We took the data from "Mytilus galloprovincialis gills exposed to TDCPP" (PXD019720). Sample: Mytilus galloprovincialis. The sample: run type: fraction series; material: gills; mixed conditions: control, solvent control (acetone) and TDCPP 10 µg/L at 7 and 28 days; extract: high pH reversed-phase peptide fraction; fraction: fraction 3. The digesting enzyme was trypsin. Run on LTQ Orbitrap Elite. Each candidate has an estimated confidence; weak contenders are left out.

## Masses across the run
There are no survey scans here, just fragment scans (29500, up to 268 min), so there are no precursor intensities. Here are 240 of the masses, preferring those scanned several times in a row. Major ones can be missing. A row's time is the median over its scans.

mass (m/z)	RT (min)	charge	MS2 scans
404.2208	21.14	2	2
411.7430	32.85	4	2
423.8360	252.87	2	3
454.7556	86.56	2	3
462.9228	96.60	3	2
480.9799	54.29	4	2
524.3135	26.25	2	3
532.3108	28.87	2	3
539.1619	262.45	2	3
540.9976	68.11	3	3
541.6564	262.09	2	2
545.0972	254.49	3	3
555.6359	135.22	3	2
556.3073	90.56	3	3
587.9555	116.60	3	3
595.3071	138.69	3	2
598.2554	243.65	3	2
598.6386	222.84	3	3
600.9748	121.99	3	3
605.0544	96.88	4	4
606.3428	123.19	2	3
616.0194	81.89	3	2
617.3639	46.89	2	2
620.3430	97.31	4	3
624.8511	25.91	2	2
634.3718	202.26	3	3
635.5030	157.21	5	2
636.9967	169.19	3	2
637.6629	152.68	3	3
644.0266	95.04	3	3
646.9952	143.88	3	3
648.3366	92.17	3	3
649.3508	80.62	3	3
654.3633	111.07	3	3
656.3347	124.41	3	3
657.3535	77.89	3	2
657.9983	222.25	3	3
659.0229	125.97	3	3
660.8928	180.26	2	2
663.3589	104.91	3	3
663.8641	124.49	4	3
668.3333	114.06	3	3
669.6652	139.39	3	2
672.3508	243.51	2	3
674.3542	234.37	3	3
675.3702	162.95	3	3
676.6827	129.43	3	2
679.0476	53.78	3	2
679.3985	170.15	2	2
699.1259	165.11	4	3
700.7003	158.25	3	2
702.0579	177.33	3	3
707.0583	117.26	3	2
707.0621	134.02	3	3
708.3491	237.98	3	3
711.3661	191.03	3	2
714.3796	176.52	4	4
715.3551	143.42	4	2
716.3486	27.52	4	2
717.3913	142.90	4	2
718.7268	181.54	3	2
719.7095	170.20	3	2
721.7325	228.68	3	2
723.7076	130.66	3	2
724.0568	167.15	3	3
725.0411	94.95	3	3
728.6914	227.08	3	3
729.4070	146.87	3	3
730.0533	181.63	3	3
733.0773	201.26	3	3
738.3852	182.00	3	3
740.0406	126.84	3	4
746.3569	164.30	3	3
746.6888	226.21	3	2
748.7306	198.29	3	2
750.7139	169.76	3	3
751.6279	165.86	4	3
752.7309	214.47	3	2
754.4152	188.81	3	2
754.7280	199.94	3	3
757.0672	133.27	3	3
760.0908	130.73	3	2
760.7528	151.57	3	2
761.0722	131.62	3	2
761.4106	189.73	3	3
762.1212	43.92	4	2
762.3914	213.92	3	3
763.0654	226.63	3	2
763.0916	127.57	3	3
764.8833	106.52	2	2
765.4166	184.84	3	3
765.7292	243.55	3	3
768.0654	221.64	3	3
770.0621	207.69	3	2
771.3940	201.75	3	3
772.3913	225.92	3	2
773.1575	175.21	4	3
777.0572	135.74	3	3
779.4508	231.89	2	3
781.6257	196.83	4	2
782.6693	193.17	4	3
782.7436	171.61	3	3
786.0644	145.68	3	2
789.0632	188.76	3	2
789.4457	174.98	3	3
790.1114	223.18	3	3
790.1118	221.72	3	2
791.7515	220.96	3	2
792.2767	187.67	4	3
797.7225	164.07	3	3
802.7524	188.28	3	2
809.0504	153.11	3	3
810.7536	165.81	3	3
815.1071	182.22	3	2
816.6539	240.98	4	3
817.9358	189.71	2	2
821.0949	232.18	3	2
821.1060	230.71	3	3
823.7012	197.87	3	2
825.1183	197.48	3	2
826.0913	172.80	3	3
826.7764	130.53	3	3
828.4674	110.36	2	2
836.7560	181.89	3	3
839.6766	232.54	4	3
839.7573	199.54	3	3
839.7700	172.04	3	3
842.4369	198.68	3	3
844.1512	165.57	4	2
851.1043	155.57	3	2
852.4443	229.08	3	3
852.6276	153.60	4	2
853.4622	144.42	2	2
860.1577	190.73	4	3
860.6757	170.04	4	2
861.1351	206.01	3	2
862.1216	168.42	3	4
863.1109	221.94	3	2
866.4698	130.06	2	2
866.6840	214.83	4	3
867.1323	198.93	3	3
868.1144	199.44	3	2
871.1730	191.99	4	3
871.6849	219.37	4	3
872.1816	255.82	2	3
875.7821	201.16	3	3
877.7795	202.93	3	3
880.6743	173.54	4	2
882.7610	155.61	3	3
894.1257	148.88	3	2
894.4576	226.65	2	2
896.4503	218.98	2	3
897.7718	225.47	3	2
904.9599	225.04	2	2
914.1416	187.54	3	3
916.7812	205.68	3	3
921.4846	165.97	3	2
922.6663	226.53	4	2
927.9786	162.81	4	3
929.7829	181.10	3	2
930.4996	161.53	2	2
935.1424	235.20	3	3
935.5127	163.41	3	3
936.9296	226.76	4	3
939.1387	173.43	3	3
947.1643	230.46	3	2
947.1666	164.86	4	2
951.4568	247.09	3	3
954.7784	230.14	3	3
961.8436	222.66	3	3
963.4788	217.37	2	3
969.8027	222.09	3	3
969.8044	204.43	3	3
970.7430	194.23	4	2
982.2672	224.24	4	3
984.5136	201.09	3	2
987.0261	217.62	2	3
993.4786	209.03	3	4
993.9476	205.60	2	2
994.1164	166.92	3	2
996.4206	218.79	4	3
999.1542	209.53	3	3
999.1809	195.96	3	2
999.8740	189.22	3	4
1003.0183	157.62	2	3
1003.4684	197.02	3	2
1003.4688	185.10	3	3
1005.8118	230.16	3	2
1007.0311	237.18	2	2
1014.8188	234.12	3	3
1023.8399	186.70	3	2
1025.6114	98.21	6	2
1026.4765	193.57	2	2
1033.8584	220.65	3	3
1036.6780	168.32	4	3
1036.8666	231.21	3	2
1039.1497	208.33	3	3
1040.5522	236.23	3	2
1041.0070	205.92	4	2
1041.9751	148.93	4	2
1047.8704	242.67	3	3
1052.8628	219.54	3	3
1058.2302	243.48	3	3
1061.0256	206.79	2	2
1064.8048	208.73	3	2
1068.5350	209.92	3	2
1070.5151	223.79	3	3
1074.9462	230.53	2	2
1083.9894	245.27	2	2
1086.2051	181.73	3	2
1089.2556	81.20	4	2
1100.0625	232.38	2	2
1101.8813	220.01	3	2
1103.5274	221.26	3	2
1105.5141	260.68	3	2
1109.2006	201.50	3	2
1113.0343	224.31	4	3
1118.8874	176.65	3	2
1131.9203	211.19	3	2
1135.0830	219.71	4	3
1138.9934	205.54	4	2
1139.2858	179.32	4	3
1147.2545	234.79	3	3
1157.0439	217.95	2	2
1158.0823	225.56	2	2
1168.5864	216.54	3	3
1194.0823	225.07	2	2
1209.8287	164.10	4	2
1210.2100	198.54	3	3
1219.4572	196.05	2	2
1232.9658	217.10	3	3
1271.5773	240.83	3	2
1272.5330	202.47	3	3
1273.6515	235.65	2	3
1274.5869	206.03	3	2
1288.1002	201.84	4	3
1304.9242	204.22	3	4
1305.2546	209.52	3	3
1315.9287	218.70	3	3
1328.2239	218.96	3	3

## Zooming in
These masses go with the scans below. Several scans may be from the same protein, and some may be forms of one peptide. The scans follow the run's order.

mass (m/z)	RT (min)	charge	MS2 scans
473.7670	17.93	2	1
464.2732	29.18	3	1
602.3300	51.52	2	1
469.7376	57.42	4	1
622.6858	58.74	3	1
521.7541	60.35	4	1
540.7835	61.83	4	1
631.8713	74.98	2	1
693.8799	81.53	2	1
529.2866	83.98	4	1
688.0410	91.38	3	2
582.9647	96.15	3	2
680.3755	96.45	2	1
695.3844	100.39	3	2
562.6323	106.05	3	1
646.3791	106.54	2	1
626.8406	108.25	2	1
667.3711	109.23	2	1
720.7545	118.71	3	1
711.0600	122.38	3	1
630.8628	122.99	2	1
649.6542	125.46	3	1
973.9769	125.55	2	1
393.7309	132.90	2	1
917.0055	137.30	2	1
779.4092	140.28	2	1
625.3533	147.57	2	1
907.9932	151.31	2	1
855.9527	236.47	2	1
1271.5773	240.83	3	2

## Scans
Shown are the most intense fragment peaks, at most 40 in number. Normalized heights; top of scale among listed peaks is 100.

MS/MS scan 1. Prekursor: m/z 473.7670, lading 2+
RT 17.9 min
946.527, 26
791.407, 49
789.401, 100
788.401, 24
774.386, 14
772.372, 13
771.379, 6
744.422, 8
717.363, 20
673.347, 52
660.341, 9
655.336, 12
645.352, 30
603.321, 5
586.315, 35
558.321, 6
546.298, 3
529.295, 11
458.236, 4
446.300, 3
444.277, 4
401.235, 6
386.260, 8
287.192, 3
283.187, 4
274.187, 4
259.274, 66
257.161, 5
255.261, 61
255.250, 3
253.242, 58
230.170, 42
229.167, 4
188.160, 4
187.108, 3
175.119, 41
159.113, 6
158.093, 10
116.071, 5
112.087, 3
Interpreted peaks: 175.119: y1 +R; 274.187: y2 +V; 546.298: y6; 603.321: y7 +G; 660.341: y8 +G; 287.192: b1 +(tmt)-G; 401.235: b3 +GG; 529.295: b5 +AG; 586.315: b6 +G; 673.347: b7 +S; 158.093: y1-NH3; 257.161: y2-NH3; 458.236: y5-NH3; 655.336: b7-H2O; 558.321: a6; 645.352: a7; 946.527: precursor; 112.087: immonium R-NH3; 230.170: cleaved tag
Suggested sequence: (tmt)-GGGAGGSVR [99%]

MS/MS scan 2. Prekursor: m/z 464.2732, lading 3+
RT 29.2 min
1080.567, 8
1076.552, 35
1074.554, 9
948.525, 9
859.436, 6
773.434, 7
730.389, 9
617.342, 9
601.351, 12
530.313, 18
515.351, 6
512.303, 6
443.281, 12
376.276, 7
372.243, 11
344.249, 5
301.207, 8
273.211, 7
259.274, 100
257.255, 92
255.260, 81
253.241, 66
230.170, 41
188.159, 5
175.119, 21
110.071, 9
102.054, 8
Interpreted peaks: 175.119: y1 +R; 948.525: y6; 301.207: b1 +(tmt)-A; 372.243: b2 +A; 443.281: b3 +A; 530.313: b4 +S; 601.351: b5 +A; 730.389: b6 +E; 859.436: b7 +E; 515.351: y2-NH3; 773.434: y4-NH3; 512.303: b4-H2O; 273.211: a1; 344.249: a2; 102.054: immonium E; 230.170: cleaved tag
Suggested sequence: (tmt)-AAASAEEK(tmt)R [99%]

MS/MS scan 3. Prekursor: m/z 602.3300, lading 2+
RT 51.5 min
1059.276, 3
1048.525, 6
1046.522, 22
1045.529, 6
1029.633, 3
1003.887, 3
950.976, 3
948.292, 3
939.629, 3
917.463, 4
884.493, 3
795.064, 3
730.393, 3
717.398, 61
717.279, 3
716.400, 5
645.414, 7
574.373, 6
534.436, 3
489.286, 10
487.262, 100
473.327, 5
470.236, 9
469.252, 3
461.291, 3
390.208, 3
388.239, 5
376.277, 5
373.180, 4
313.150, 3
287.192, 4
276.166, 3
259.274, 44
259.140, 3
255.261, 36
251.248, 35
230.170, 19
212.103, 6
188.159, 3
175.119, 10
Interpreted peaks: 175.119: y1 +R; 276.166: y2 +T; 390.208: y3 +N; 487.262: y4 +P; 917.463: y8; 287.192: b1 +(tmt)-G; 388.239: b2 +T; 489.286: b3 +T; 717.398: b5 +LD; 259.140: y2-NH3; 373.180: y3-NH3; 469.252: y4-H2O; 470.236: y4-NH3; 461.291: a3; 212.103: internal PN; 313.150: internal PNT; 230.170: cleaved tag
Suggested sequence: (tmt)-GTTLDPNTR [99%]

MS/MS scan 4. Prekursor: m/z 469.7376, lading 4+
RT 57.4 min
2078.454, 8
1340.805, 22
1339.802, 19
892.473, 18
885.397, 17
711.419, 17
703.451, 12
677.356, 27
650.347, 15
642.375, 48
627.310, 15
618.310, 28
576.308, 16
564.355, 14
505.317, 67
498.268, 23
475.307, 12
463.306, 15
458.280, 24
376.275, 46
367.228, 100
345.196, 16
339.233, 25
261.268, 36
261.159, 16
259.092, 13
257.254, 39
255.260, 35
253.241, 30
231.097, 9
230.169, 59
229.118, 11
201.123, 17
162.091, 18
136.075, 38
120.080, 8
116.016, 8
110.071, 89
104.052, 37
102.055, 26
Interpreted peaks: 376.275: y1 +K(tmt); 505.317: y2 +E; 642.375: y3 +H; 892.473: y5 +SY; 367.228: b1 +(tmt)-H; 498.268: b2 +M; 627.310: b3 +E; 885.397: b5 +EE; 339.233: a1; 201.123: internal EV-CO; 229.118: internal EV; 231.097: internal EE-CO; 259.092: internal EE; 102.055: immonium E; 104.052: immonium M; 110.071: immonium H; 136.075: immonium Y; 230.169: cleaved tag
Suggested sequence: (tmt)-HMEEEVSYHEK(tmt) [99%]

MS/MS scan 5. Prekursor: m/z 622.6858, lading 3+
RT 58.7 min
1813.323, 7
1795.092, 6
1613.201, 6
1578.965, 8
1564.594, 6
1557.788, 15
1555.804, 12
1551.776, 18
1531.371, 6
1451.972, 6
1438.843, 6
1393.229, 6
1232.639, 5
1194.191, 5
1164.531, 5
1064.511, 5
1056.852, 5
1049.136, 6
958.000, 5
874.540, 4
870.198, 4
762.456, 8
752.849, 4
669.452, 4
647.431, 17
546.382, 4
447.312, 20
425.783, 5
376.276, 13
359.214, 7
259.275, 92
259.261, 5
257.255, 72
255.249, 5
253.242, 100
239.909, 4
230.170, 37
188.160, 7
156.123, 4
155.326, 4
Interpreted peaks: 376.276: y1 +K(tmt); 447.312: y2 +A; 546.382: y3 +V; 647.431: y4 +T; 762.456: y5 +D; 359.214: b1 +(tmt)-E; 874.540: b4 +TK(tmt)G; 230.170: cleaved tag
Suggested sequence: (tmt)-ETK(tmt)GDDDTVAK(tmt) [90%]

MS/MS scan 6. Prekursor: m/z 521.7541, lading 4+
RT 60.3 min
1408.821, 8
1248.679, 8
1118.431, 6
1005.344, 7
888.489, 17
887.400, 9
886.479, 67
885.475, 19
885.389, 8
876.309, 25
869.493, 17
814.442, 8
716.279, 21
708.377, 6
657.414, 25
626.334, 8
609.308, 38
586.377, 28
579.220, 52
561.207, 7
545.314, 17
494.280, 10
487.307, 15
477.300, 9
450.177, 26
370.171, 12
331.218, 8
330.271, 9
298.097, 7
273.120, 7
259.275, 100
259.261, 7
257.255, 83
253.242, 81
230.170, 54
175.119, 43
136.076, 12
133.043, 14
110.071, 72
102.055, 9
Interpreted peaks: 175.119: y1 +R; 450.177: y3 +C(cam)D; 579.220: y4 +E; 716.279: y5 +H; 876.309: y6 +C(cam); 1005.344: y7 +E; 1118.431: y8 +L; 331.218: b1 +(tmt)-T; 494.280: b2 +Y; 609.308: b3 +D; 273.120: y2-NH3; 561.207: y4-H2O; 586.377: internal DK(tmt)L; 102.055: immonium E; 110.071: immonium H; 133.043: immonium C(cam); 136.076: immonium Y; 230.170: cleaved tag
Suggested sequence: (tmt)-TYDK(tmt)LEC(cam)HEC(cam)DR [99%]

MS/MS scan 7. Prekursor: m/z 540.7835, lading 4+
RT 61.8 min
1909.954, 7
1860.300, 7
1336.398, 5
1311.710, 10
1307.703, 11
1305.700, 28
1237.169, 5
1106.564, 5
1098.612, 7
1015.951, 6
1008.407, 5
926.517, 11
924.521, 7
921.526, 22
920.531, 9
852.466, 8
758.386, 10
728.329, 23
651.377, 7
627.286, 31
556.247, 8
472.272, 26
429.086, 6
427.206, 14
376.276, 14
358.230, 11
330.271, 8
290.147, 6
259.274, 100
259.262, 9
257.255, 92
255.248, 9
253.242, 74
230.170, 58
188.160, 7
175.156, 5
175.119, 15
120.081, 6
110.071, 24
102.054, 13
Interpreted peaks: 175.119: y1 +R; 290.147: y2 +D; 427.206: y3 +H; 556.247: y4 +E; 627.286: y5 +A; 728.329: y6 +T; 358.230: b1 +(tmt)-Q; 472.272: b2 +N; 651.377: b7 2+; 102.054: immonium E; 110.071: immonium H; 230.170: cleaved tag
Suggested sequence: (tmt)-QNLK(tmt)ETEMTAEHDR [99%]

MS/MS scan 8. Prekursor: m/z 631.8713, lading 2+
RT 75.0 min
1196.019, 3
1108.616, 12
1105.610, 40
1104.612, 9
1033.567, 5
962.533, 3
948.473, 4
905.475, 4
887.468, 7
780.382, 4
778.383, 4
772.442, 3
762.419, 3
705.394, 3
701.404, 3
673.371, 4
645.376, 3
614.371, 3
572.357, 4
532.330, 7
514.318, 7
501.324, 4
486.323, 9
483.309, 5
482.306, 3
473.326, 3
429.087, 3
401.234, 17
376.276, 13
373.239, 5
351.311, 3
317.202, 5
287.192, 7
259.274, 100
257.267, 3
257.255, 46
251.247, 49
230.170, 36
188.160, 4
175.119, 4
Interpreted peaks: 376.276: y1 +K(tmt); 762.419: y5; 962.533: y7 +SL; 501.324: b3 +(tmt)-ASL; 572.357: b4 +A; 701.404: b5 +E; 772.442: b6 +A; 887.468: b7 +D; 673.371: y4-H2O; 483.309: b3-H2O; 473.326: a3; 230.170: cleaved tag
Suggested sequence: (tmt)-ASLAEADK(tmt) [90%]

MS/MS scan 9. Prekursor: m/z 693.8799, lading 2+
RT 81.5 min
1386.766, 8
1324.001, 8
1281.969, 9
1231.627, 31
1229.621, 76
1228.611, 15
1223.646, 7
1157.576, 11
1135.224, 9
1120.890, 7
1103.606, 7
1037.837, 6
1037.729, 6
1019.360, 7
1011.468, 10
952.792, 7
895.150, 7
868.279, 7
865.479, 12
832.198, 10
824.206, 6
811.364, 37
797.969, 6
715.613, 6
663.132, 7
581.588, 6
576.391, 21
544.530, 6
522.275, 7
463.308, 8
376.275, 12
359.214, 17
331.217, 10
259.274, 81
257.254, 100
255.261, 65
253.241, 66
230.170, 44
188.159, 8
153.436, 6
Interpreted peaks: 376.275: y1 +K(tmt); 463.308: y2 +S; 576.391: y3 +L; 865.479: y6 +SSD; 359.214: b1 +(tmt)-E; 522.275: b2 +Y; 811.364: b5 +SSD; 1011.468: b7 +LS; 331.217: a1; 230.170: cleaved tag
Suggested sequence: (tmt)-EYSSDLSK(tmt) [95%]

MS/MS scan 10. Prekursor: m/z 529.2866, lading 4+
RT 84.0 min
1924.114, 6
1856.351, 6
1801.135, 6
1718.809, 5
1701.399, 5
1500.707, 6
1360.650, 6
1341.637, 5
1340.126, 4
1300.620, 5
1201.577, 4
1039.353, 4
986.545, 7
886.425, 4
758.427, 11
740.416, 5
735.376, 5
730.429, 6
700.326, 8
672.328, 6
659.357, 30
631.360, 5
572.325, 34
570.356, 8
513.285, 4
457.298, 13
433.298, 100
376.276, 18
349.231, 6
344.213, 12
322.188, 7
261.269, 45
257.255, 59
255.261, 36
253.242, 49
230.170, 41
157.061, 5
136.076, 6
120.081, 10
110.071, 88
Interpreted peaks: 376.276: y1 +K(tmt); 433.298: y2 +G; 570.356: y3 +H; 344.213: b1 +(tmt)-N; 457.298: b2 +I; 572.325: b3 +D; 659.357: b4 +S; 758.427: b5 +V; 986.545: b7 +LD; 740.416: b5-H2O; 631.360: a4; 730.429: a5; 110.071: immonium H; 230.170: cleaved tag
Suggested sequence: (tmt)-NIDSVLDREGESHGK(tmt) [99%]

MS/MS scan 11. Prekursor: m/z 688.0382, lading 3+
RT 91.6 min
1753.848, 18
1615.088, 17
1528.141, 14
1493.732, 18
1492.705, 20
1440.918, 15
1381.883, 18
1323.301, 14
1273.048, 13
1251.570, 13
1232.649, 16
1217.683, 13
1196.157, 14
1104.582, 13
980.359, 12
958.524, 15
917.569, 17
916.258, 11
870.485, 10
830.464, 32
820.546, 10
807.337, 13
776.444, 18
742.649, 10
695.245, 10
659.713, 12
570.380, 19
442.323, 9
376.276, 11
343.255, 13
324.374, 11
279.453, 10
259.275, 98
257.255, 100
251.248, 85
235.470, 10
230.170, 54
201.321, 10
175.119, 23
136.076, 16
Interpreted peaks: 175.119: y1 +R; 776.444: y4 +EK(tmt)D; 1104.582: y7 +EQA; 1232.649: y8 +Q; 1492.705: y10 +ME; 343.255: b1 +(tmt)-L; 442.323: b2 +V; 570.380: b3 +Q; 830.464: b5 +ME; 958.524: b6 +Q; 230.170: cleaved tag
Suggested sequence: (tmt)-LVQMEQEQAEK(tmt)DR [99%]

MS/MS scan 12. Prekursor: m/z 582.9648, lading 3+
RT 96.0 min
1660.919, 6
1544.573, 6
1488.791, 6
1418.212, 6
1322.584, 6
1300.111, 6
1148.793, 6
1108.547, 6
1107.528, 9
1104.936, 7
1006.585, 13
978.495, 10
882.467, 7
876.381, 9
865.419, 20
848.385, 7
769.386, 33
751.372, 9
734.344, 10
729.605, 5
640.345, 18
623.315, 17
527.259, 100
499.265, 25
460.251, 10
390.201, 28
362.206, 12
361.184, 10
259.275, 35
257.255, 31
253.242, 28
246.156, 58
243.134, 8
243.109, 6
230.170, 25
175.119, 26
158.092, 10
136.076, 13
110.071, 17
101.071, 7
Interpreted peaks: 175.119: y1 +R; 246.156: y2 +A; 361.184: y3 +D; 460.251: y4 +V; 623.315: y5 +Y; 751.372: y6 +Q; 865.419: y7 +N; 978.495: y8 +L; 390.201: b1 +(tmt)-C(cam); 527.259: b2 +H; 640.345: b3 +L; 769.386: b4 +E; 882.467: b5 +L; 158.092: y1-NH3; 734.344: y6-NH3; 848.385: y7-NH3; 362.206: a1; 499.265: a2; 243.109: internal NQ; 243.134: internal LE; 101.071: immonium Q; 110.071: immonium H; 136.076: immonium Y; 230.170: cleaved tag
Suggested sequence: (tmt)-C(cam)HLELNQYVDAR [99%]

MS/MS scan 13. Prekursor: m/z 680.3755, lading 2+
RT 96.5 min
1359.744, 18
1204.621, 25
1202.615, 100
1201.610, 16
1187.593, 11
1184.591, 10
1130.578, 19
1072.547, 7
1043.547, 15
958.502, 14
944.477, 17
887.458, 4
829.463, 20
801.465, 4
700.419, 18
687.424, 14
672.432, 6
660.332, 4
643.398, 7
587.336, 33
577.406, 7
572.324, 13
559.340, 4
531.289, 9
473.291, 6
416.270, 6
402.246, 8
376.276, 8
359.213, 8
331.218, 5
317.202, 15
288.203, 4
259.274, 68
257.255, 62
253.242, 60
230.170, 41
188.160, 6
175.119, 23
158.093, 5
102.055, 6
Interpreted peaks: 175.119: y1 +R; 288.203: y2 +L; 402.246: y3 +N; 531.289: y4 +E; 660.332: y5 +E; 887.458: y7 +NL; 944.477: y8 +G; 1043.547: y9 +V; 317.202: b1 +(tmt)-S; 416.270: b2 +V; 473.291: b3 +G; 587.336: b4 +N; 700.419: b5 +L; 829.463: b6 +E; 958.502: b7 +E; 1072.547: b8 +N; 158.093: y1-NH3; 559.340: a4; 801.465: a6; 1359.744: precursor; 102.055: immonium E; 230.170: cleaved tag
Suggested sequence: (tmt)-SVGNLEENLR [99%]

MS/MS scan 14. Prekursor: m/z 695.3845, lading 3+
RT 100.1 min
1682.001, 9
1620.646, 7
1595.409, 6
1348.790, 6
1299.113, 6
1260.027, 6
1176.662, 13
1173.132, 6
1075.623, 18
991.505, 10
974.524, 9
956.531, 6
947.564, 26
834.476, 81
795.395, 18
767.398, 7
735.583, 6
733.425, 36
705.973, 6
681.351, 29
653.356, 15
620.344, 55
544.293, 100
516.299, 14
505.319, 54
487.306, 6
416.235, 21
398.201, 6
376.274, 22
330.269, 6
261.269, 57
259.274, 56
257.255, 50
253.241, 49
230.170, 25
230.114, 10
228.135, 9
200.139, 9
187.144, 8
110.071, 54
Interpreted peaks: 376.274: y1 +K(tmt); 505.319: y2 +E; 620.344: y3 +D; 733.425: y4 +L; 834.476: y5 +T; 947.564: y6 +I; 1075.623: y7 +Q; 1176.662: y8 +T; 416.235: b2 +(tmt)-GE; 544.293: b3 +Q; 681.351: b4 +H; 795.395: b5 +N; 398.201: b5 2+; 487.306: y2-H2O; 516.299: a3; 653.356: a4; 767.398: a5; 200.139: internal NL-CO; 228.135: internal NL; 230.114: internal TQ; 110.071: immonium H; 230.170: cleaved tag
Suggested sequence: (tmt)-GEQHNLTQITLDEK(tmt) [99%]

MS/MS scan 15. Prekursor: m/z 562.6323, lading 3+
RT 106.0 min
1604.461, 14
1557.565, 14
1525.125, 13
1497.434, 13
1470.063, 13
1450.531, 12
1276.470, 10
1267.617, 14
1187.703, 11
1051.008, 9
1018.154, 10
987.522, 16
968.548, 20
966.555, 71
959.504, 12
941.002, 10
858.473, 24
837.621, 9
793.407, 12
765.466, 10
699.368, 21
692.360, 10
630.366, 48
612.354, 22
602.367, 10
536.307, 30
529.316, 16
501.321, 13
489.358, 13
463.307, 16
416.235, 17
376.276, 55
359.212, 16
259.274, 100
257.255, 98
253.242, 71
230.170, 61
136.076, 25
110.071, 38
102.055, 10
Interpreted peaks: 376.276: y1 +K(tmt); 536.307: y2 +C(cam); 699.368: y3 +Y; 359.212: b1 +(tmt)-E; 416.235: b2 +G; 529.316: b3 +I; 630.366: b4 +T; 858.473: b6 +VE; 987.522: b7 +E; 612.354: b4-H2O; 501.321: a3; 602.367: a4; 102.055: immonium E; 136.076: immonium Y; 230.170: cleaved tag
Suggested sequence: (tmt)-EGITVEEYC(cam)K(tmt) [99%]

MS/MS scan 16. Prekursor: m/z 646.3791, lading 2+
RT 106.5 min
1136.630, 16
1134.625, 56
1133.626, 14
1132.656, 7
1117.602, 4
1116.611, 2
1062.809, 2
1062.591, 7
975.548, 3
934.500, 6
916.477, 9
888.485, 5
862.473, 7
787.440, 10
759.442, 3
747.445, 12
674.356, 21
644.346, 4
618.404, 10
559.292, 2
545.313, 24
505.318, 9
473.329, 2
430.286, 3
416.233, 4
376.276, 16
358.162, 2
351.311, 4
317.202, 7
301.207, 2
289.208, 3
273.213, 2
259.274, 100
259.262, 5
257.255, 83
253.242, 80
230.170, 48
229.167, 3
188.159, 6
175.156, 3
Interpreted peaks: 376.276: y1 +K(tmt); 505.318: y2 +E; 618.404: y3 +L; 747.445: y4 +E; 862.473: y5 +D; 975.548: y6 +I; 317.202: b1 +(tmt)-S; 430.286: b2 +I; 545.313: b3 +D; 674.356: b4 +E; 787.440: b5 +L; 916.477: b6 +E; 289.208: a1; 759.442: a5; 888.485: a6; 358.162: internal IDE; 230.170: cleaved tag
Suggested sequence: (tmt)-SIDELEK(tmt) [65%] / (tmt)-SLDELEK(tmt) [30%]
These differ only by I and L, which have the same mass.

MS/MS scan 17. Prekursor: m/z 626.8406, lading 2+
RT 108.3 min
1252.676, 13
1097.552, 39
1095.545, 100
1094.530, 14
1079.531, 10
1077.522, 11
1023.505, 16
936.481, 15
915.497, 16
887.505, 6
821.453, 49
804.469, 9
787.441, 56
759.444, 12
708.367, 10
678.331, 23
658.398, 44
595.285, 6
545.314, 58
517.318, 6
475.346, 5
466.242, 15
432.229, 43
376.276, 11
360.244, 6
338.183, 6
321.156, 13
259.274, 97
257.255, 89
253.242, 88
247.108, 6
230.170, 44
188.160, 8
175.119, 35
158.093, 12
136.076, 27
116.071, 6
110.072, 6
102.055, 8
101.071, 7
Interpreted peaks: 175.119: y1 +R; 338.183: y2 +Y; 466.242: y3 +Q; 595.285: y4 +E; 708.367: y5 +L; 821.453: y6 +L; 936.481: y7 +D; 432.229: b2 +(tmt)-SD; 545.314: b3 +L; 658.398: b4 +L; 787.441: b5 +E; 915.497: b6 +Q; 158.093: y1-NH3; 321.156: y2-NH3; 517.318: a3; 759.444: a5; 887.505: a6; 1252.676: precursor; 101.071: immonium Q; 102.055: immonium E; 136.076: immonium Y; 230.170: cleaved tag
Suggested sequence: (tmt)-SDLLEQYR [99%]

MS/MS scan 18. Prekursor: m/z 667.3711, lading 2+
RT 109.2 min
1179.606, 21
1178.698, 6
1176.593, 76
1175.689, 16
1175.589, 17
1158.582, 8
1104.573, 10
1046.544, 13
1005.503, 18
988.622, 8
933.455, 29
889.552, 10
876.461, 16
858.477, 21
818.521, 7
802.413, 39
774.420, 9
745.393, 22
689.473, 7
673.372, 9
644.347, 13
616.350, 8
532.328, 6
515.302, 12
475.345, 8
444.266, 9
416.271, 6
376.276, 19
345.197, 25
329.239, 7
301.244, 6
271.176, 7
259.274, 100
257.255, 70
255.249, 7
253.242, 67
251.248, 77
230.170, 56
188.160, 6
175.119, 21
Interpreted peaks: 175.119: y1 +R; 532.328: y4 +MIL; 876.461: y8; 1005.503: y9 +Q(deam); 329.239: b1 +(tmt)-V; 515.302: b3 +Q(deam)G; 616.350: b4 +T; 673.372: b5 +G; 802.413: b6 +E; 933.455: b7 +M; 1046.544: b8 +I; 271.176: y2-NH3; 644.347: y5-NH3; 301.244: a1; 774.420: a6; 230.170: cleaved tag
Suggested sequence: (tmt)-VQ(deam)GTGEMILR [99%]

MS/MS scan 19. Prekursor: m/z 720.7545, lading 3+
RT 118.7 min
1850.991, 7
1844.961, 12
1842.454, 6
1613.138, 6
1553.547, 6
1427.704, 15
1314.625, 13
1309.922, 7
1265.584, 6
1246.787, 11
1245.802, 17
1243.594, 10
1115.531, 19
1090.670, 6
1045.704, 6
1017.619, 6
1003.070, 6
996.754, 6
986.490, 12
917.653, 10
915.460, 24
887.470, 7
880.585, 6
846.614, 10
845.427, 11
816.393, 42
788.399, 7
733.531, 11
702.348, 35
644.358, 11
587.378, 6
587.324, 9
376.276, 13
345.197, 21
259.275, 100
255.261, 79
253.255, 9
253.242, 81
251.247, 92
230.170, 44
Interpreted peaks: 376.276: y1 +K(tmt); 733.531: y2 +K(tmt); 846.614: y3 +I; 917.653: y4 +A; 1045.704: y5 +Q; 1245.802: y7 +AE; 345.197: b1 +(tmt)-D; 587.324: b3 +LE; 702.348: b4 +D; 816.393: b5 +N; 915.460: b6 +V; 986.490: b7 +A; 1115.531: b8 +E; 1243.594: b9 +Q; 1314.625: b10 +A; 1427.704: b11 +I; 788.399: a5; 887.470: a6; 230.170: cleaved tag
Suggested sequence: (tmt)-DLEDNVAEQAIK(tmt)K(tmt) [99%]

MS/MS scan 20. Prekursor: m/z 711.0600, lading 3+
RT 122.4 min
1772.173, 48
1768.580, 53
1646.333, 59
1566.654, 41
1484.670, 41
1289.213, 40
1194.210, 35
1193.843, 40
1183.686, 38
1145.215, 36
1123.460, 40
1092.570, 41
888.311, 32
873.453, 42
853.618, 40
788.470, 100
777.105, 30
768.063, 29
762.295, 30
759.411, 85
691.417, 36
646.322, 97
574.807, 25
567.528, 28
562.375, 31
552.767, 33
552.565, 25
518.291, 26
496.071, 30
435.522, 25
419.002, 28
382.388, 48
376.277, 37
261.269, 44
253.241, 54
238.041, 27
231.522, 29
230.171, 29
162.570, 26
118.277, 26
Interpreted peaks: 376.277: y1 +K(tmt); 562.375: y3 +SV; 691.417: y4 +E; 788.470: y5 +P; 646.322: b4; 759.411: b5 +I; 873.453: b6 +N; 230.171: cleaved tag
Suggested sequence: (tmt)-SEEAINNSIGVPESVK(tmt) [90%]

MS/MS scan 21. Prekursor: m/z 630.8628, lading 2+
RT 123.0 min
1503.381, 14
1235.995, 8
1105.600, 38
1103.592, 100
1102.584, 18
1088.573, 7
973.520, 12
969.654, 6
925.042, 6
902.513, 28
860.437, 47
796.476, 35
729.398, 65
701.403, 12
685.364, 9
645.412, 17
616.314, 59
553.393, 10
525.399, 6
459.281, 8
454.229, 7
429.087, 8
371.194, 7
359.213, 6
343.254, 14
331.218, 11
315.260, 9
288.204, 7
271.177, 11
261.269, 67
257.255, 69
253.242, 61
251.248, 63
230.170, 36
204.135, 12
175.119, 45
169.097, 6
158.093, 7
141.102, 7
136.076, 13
Interpreted peaks: 175.119: y1 +R; 288.204: y2 +L; 645.412: y5 +IML; 902.513: y7 +QE; 359.213: b1 +(tmt)-E; 616.314: b3 +QE; 729.398: b4 +I; 860.437: b5 +M; 973.520: b6 +L; 158.093: y1-NH3; 271.177: y2-NH3; 331.218: a1; 459.281: a2; 701.403: a4; 371.194: internal QEI; 230.170: cleaved tag
Suggested sequence: (tmt)-EQEIMLLR [99%]

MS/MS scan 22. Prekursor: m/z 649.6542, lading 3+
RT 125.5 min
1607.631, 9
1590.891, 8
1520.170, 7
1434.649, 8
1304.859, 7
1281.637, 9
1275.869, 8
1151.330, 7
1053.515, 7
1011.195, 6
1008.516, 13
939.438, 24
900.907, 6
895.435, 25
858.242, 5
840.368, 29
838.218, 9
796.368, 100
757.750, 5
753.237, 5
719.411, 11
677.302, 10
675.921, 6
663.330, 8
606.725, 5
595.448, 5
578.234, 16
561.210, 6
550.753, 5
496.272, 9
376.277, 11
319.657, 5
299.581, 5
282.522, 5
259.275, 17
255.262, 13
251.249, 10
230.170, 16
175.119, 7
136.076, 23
Interpreted peaks: 175.119: y1 +R; 578.234: y5; 677.302: y6 +V; 840.368: y7 +Y; 939.438: y8 +V; 796.368: b5; 895.435: b6 +V; 1008.516: b7 +I; 561.210: y5-NH3; 663.330: b4-H2O; 136.076: immonium Y; 230.170: cleaved tag
Suggested sequence: (tmt)-YSNSDVIVYVGC(cam)GER [99%]

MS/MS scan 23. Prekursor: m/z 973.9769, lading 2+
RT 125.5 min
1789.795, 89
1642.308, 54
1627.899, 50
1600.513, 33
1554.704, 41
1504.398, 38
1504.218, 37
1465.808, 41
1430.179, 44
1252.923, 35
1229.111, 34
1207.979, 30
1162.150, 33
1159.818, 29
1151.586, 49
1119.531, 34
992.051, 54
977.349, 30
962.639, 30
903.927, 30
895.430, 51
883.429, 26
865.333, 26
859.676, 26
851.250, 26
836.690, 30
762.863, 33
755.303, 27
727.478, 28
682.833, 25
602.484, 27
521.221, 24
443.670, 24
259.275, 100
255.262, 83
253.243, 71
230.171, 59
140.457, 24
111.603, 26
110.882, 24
Interpreted peaks: 521.221: y4; 1151.586: y10; 1554.704: y14; 895.430: b6; 230.171: cleaved tag
Suggested sequence: (tmt)-YSNSDVIVYVGC(cam)GER [90%]

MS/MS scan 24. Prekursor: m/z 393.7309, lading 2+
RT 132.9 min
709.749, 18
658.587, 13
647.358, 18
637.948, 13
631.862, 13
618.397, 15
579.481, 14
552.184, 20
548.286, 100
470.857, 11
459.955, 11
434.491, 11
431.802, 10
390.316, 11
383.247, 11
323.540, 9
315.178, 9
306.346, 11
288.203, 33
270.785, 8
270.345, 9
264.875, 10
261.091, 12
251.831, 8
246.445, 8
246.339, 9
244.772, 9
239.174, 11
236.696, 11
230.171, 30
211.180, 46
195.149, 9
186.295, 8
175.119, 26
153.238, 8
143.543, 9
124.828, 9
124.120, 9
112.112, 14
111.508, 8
Interpreted peaks: no assignments
Suggested sequence: unknown

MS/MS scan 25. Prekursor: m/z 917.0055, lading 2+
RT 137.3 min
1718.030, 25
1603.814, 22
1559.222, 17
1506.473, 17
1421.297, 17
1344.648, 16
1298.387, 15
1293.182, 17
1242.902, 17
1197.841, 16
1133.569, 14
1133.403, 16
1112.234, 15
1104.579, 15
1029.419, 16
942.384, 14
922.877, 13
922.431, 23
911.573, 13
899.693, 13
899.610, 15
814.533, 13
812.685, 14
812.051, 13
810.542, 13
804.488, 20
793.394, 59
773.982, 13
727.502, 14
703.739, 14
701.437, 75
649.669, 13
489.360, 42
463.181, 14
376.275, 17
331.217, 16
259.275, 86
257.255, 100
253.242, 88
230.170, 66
Interpreted peaks: 376.275: y1 +K(tmt); 489.360: y2 +L; 701.437: y4 +PD; 911.573: y6 +PI; 331.217: b1 +(tmt)-T; 793.394: b5; 922.431: b6 +E; 1344.648: b10; 463.181: internal SPYD; 230.170: cleaved tag
Suggested sequence: (tmt)-TSPYDEPIPDLK(tmt) [99%]

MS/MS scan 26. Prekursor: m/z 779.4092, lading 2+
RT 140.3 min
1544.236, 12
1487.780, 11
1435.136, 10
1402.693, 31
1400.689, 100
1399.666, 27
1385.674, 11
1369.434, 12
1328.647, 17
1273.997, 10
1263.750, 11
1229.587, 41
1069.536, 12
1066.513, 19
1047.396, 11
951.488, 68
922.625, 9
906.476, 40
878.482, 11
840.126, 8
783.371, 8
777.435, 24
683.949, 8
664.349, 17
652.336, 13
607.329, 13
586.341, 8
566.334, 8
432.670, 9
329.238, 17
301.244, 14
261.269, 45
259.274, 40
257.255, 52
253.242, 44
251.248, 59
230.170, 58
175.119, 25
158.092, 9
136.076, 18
Interpreted peaks: 175.119: y1 +R; 652.336: y5; 951.488: y8 +GLE; 1066.513: y9 +D; 1229.587: y10 +Y; 329.238: b1 +(tmt)-V; 607.329: b3 +YD; 664.349: b4 +G; 777.435: b5 +L; 906.476: b6 +E; 1069.536: b7 +Y; 158.092: y1-NH3; 301.244: a1; 878.482: a6; 136.076: immonium Y; 230.170: cleaved tag
Suggested sequence: (tmt)-VYDGLEYLNSR [99%]

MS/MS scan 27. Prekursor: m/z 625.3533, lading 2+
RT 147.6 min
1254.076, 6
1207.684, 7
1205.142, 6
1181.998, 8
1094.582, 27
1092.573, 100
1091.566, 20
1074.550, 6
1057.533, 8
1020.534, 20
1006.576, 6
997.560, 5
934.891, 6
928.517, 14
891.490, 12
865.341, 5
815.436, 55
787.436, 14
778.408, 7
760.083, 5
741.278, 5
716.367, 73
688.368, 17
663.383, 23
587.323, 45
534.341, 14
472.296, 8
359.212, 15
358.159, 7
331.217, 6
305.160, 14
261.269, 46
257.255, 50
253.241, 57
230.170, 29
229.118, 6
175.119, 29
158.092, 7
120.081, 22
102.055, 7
Interpreted peaks: 175.119: y1 +R; 534.341: y4 +VLF; 663.383: y5 +E; 778.408: y6 +D; 891.490: y7 +L; 359.212: b1 +(tmt)-E; 472.296: b2 +L; 587.323: b3 +D; 716.367: b4 +E; 815.436: b5 +V; 928.517: b6 +L; 158.092: y1-NH3; 305.160: y2-NH3; 331.217: a1; 688.368: a4; 787.436: a5; 229.118: internal LD; 358.159: internal LDE; 102.055: immonium E; 120.081: immonium F; 230.170: cleaved tag
Suggested sequence: (tmt)-ELDEVLFR [99%]

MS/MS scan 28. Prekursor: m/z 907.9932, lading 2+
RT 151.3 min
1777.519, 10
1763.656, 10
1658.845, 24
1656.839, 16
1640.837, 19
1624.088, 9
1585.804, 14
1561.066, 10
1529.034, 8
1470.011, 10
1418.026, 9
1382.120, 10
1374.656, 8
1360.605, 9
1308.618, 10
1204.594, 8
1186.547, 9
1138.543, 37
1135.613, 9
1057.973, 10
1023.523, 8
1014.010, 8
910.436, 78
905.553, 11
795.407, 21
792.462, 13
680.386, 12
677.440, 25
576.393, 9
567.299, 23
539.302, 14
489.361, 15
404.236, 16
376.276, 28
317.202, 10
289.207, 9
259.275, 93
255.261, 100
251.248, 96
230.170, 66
Interpreted peaks: 376.276: y1 +K(tmt); 489.361: y2 +L; 576.393: y3 +S; 677.440: y4 +T; 792.462: y5 +D; 905.553: y6 +I; 1135.613: y8 +DD; 317.202: b1 +(tmt)-S; 404.236: b2 +S; 567.299: b3 +Y; 680.386: b4 +L; 795.407: b5 +D; 910.436: b6 +D; 1023.523: b7 +I; 1138.543: b8 +D; 1308.618: b10-H2O; 289.207: a1; 539.302: a3; 230.170: cleaved tag
Suggested sequence: (tmt)-SSYLDDIDTSLK(tmt) [99%]

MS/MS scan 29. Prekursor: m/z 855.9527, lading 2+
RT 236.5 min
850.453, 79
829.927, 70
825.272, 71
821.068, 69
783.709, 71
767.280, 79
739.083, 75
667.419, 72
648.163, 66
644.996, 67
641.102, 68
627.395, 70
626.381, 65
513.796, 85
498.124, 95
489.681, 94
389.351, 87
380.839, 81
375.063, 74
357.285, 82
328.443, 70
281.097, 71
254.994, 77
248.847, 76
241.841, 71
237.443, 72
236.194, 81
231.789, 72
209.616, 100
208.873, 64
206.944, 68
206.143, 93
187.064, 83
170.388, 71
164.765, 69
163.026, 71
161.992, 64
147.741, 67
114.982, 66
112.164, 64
Interpreted peaks: no assignments
Suggested sequence: unassigned

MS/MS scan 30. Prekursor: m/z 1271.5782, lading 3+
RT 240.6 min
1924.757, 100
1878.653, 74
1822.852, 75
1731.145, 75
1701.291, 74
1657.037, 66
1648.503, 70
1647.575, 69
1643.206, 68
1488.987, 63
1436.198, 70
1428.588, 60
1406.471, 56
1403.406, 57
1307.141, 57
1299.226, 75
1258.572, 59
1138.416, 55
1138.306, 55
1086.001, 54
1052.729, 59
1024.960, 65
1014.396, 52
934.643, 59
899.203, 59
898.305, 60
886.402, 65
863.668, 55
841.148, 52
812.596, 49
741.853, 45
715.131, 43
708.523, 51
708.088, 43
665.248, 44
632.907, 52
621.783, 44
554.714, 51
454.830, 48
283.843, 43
Interpreted peaks: no assignments
Suggested sequence: unidentified

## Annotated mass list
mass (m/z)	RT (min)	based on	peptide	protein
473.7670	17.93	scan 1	(tmt)-GGGAGGSVR	ATP synthase F1 subunit epsilon (A0A8B6FYK5)
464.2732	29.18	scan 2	(tmt)-AAASAEEK(tmt)R	RNA-binding protein 25 (A0A8B6GAV0)
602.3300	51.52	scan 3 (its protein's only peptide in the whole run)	(tmt)-GTTLDPNTR	Hydrocephalus-inducing protein (A0A8B6GDL3) (rests on one peptide)
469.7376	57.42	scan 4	(tmt)-HMEEEVSYHEK(tmt)	ATP synthase F1 subunit epsilon (A0A8B6FYK5)
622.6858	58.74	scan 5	(tmt)-ETK(tmt)GDDDTVAK(tmt)	Mitochondria-eating protein C-terminal domain-containing protein (A0A8B6BW48)
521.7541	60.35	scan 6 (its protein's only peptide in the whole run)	(tmt)-TYDK(tmt)LEC(cam)HEC(cam)DR	Uncharacterized protein (A0A8B6BYF3) (rests on one peptide)
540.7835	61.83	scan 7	(tmt)-QNLK(tmt)ETEMTAEHDR	Uncharacterized protein (A0A8B6DI09)
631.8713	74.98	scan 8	(tmt)-ASLAEADK(tmt)	H(+)-transporting two-sector ATPase (A0A8B6EUI4)
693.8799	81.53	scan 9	(tmt)-EYSSDLSK(tmt)	RNA-binding protein 25 (A0A8B6GAV0)
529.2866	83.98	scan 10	(tmt)-NIDSVLDREGESHGK(tmt)	Protocadherin Fat 4 (A0A8B6E396)
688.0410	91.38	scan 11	(tmt)-LVQMEQEQAEK(tmt)DR	IQ motif and ankyrin repeat domain-containing protein (A0A8B6H5N0)
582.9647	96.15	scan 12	(tmt)-C(cam)HLELNQYVDAR	Outer dynein arm-docking complex subunit 4 (A0A8B6DRX3)
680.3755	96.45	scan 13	(tmt)-SVGNLEENLR	Fused (A0A8B6E5F5)
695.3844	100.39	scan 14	(tmt)-GEQHNLTQITLDEK(tmt)	Uncharacterized protein (A0A8B6DI09)
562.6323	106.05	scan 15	(tmt)-EGITVEEYC(cam)K(tmt)	Calmodulin (A0A8B6HRY0)
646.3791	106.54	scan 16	(tmt)-SIDELEK(tmt) (I or L uncertain)	Mitochondria-eating protein C-terminal domain-containing protein (A0A8B6BW48)
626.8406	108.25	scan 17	(tmt)-SDLLEQYR	Fused (A0A8B6E5F5)
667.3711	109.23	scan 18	(tmt)-VQ(deam)GTGEMILR	Protocadherin Fat 4 (A0A8B6E396)
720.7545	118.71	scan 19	(tmt)-DLEDNVAEQAIK(tmt)K(tmt)	Outer dynein arm-docking complex subunit 4 (A0A8B6DRX3)
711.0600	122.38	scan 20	(tmt)-SEEAINNSIGVPESVK(tmt)	Outer dynein arm-docking complex subunit 4 (A0A8B6DRX3)
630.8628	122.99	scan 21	(tmt)-EQEIMLLR	Uncharacterized protein (A0A8B6DI09)
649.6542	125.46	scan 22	(tmt)-YSNSDVIVYVGC(cam)GER	H(+)-transporting two-sector ATPase (A0A8B6EUI4)
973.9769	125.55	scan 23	(tmt)-YSNSDVIVYVGC(cam)GER	H(+)-transporting two-sector ATPase (A0A8B6EUI4)
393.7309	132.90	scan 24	unknown	-
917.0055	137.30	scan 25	(tmt)-TSPYDEPIPDLK(tmt)	Protocadherin Fat 4 (A0A8B6E396)
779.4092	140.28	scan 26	(tmt)-VYDGLEYLNSR	Outer dynein arm-docking complex subunit 4 (A0A8B6DRX3)
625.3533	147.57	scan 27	(tmt)-ELDEVLFR	IQ motif and ankyrin repeat domain-containing protein (A0A8B6H5N0)
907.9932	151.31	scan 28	(tmt)-SSYLDDIDTSLK(tmt)	Fused (A0A8B6E5F5)
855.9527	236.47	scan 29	unknown	-
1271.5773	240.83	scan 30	unknown	-

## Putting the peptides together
- Scans 1 and 4: 2 peptides of ATP synthase F1 subunit epsilon (MGAL_10B039560, A0A8B6FYK5). These scans cover residues 12-20 and 52-62 of its 95 residues.
- Scans 2 and 9: 2 peptides of RNA-binding protein 25 (MGAL_10B064059, A0A8B6GAV0). These scans cover residues 238-245 and 674-682 of its 790 residues.
- Scans 5 and 16: 2 peptides of Mitochondria-eating protein C-terminal domain-containing protein (MGAL_10B048980, A0A8B6BW48). These scans cover residues 114-120 and 458-468 of its 583 residues.
- Scans 7, 14 and 21: 3 peptides of Uncharacterized protein (MGAL_10B076897, A0A8B6DI09). These scans cover residues 270-283, 331-344 and 491-498 of its 556 residues.
- Scans 8, 22 and 23: 2 peptides of H(+)-transporting two-sector ATPase (MGAL_10B024598, A0A8B6EUI4). These scans cover residues 272-286 and 505-512 of its 623 residues.
- Scans 10, 18 and 25: 3 peptides of Protocadherin Fat 4 (MGAL_10B034326, A0A8B6E396). These scans cover residues 1252-1261, 1479-1493 and 1864-1875 of its 1910 residues.
- Scans 11 and 27: 2 peptides of IQ motif and ankyrin repeat domain-containing protein (MGAL_10B043420, A0A8B6H5N0). These scans cover residues 120-132 and 427-434 of its 588 residues.
- Scans 12, 19, 20 and 26: 4 peptides of Outer dynein arm-docking complex subunit 4 (MGAL_10B020476, A0A8B6DRX3). These scans cover residues 130-145, 252-262, 429-440 and 492-504 of its 674 residues.
- Scans 13, 17 and 28: 3 peptides of Fused (MGAL_10B022898, A0A8B6E5F5). These scans cover residues 940-947, 1015-1024 and 1249-1260 of its 1267 residues.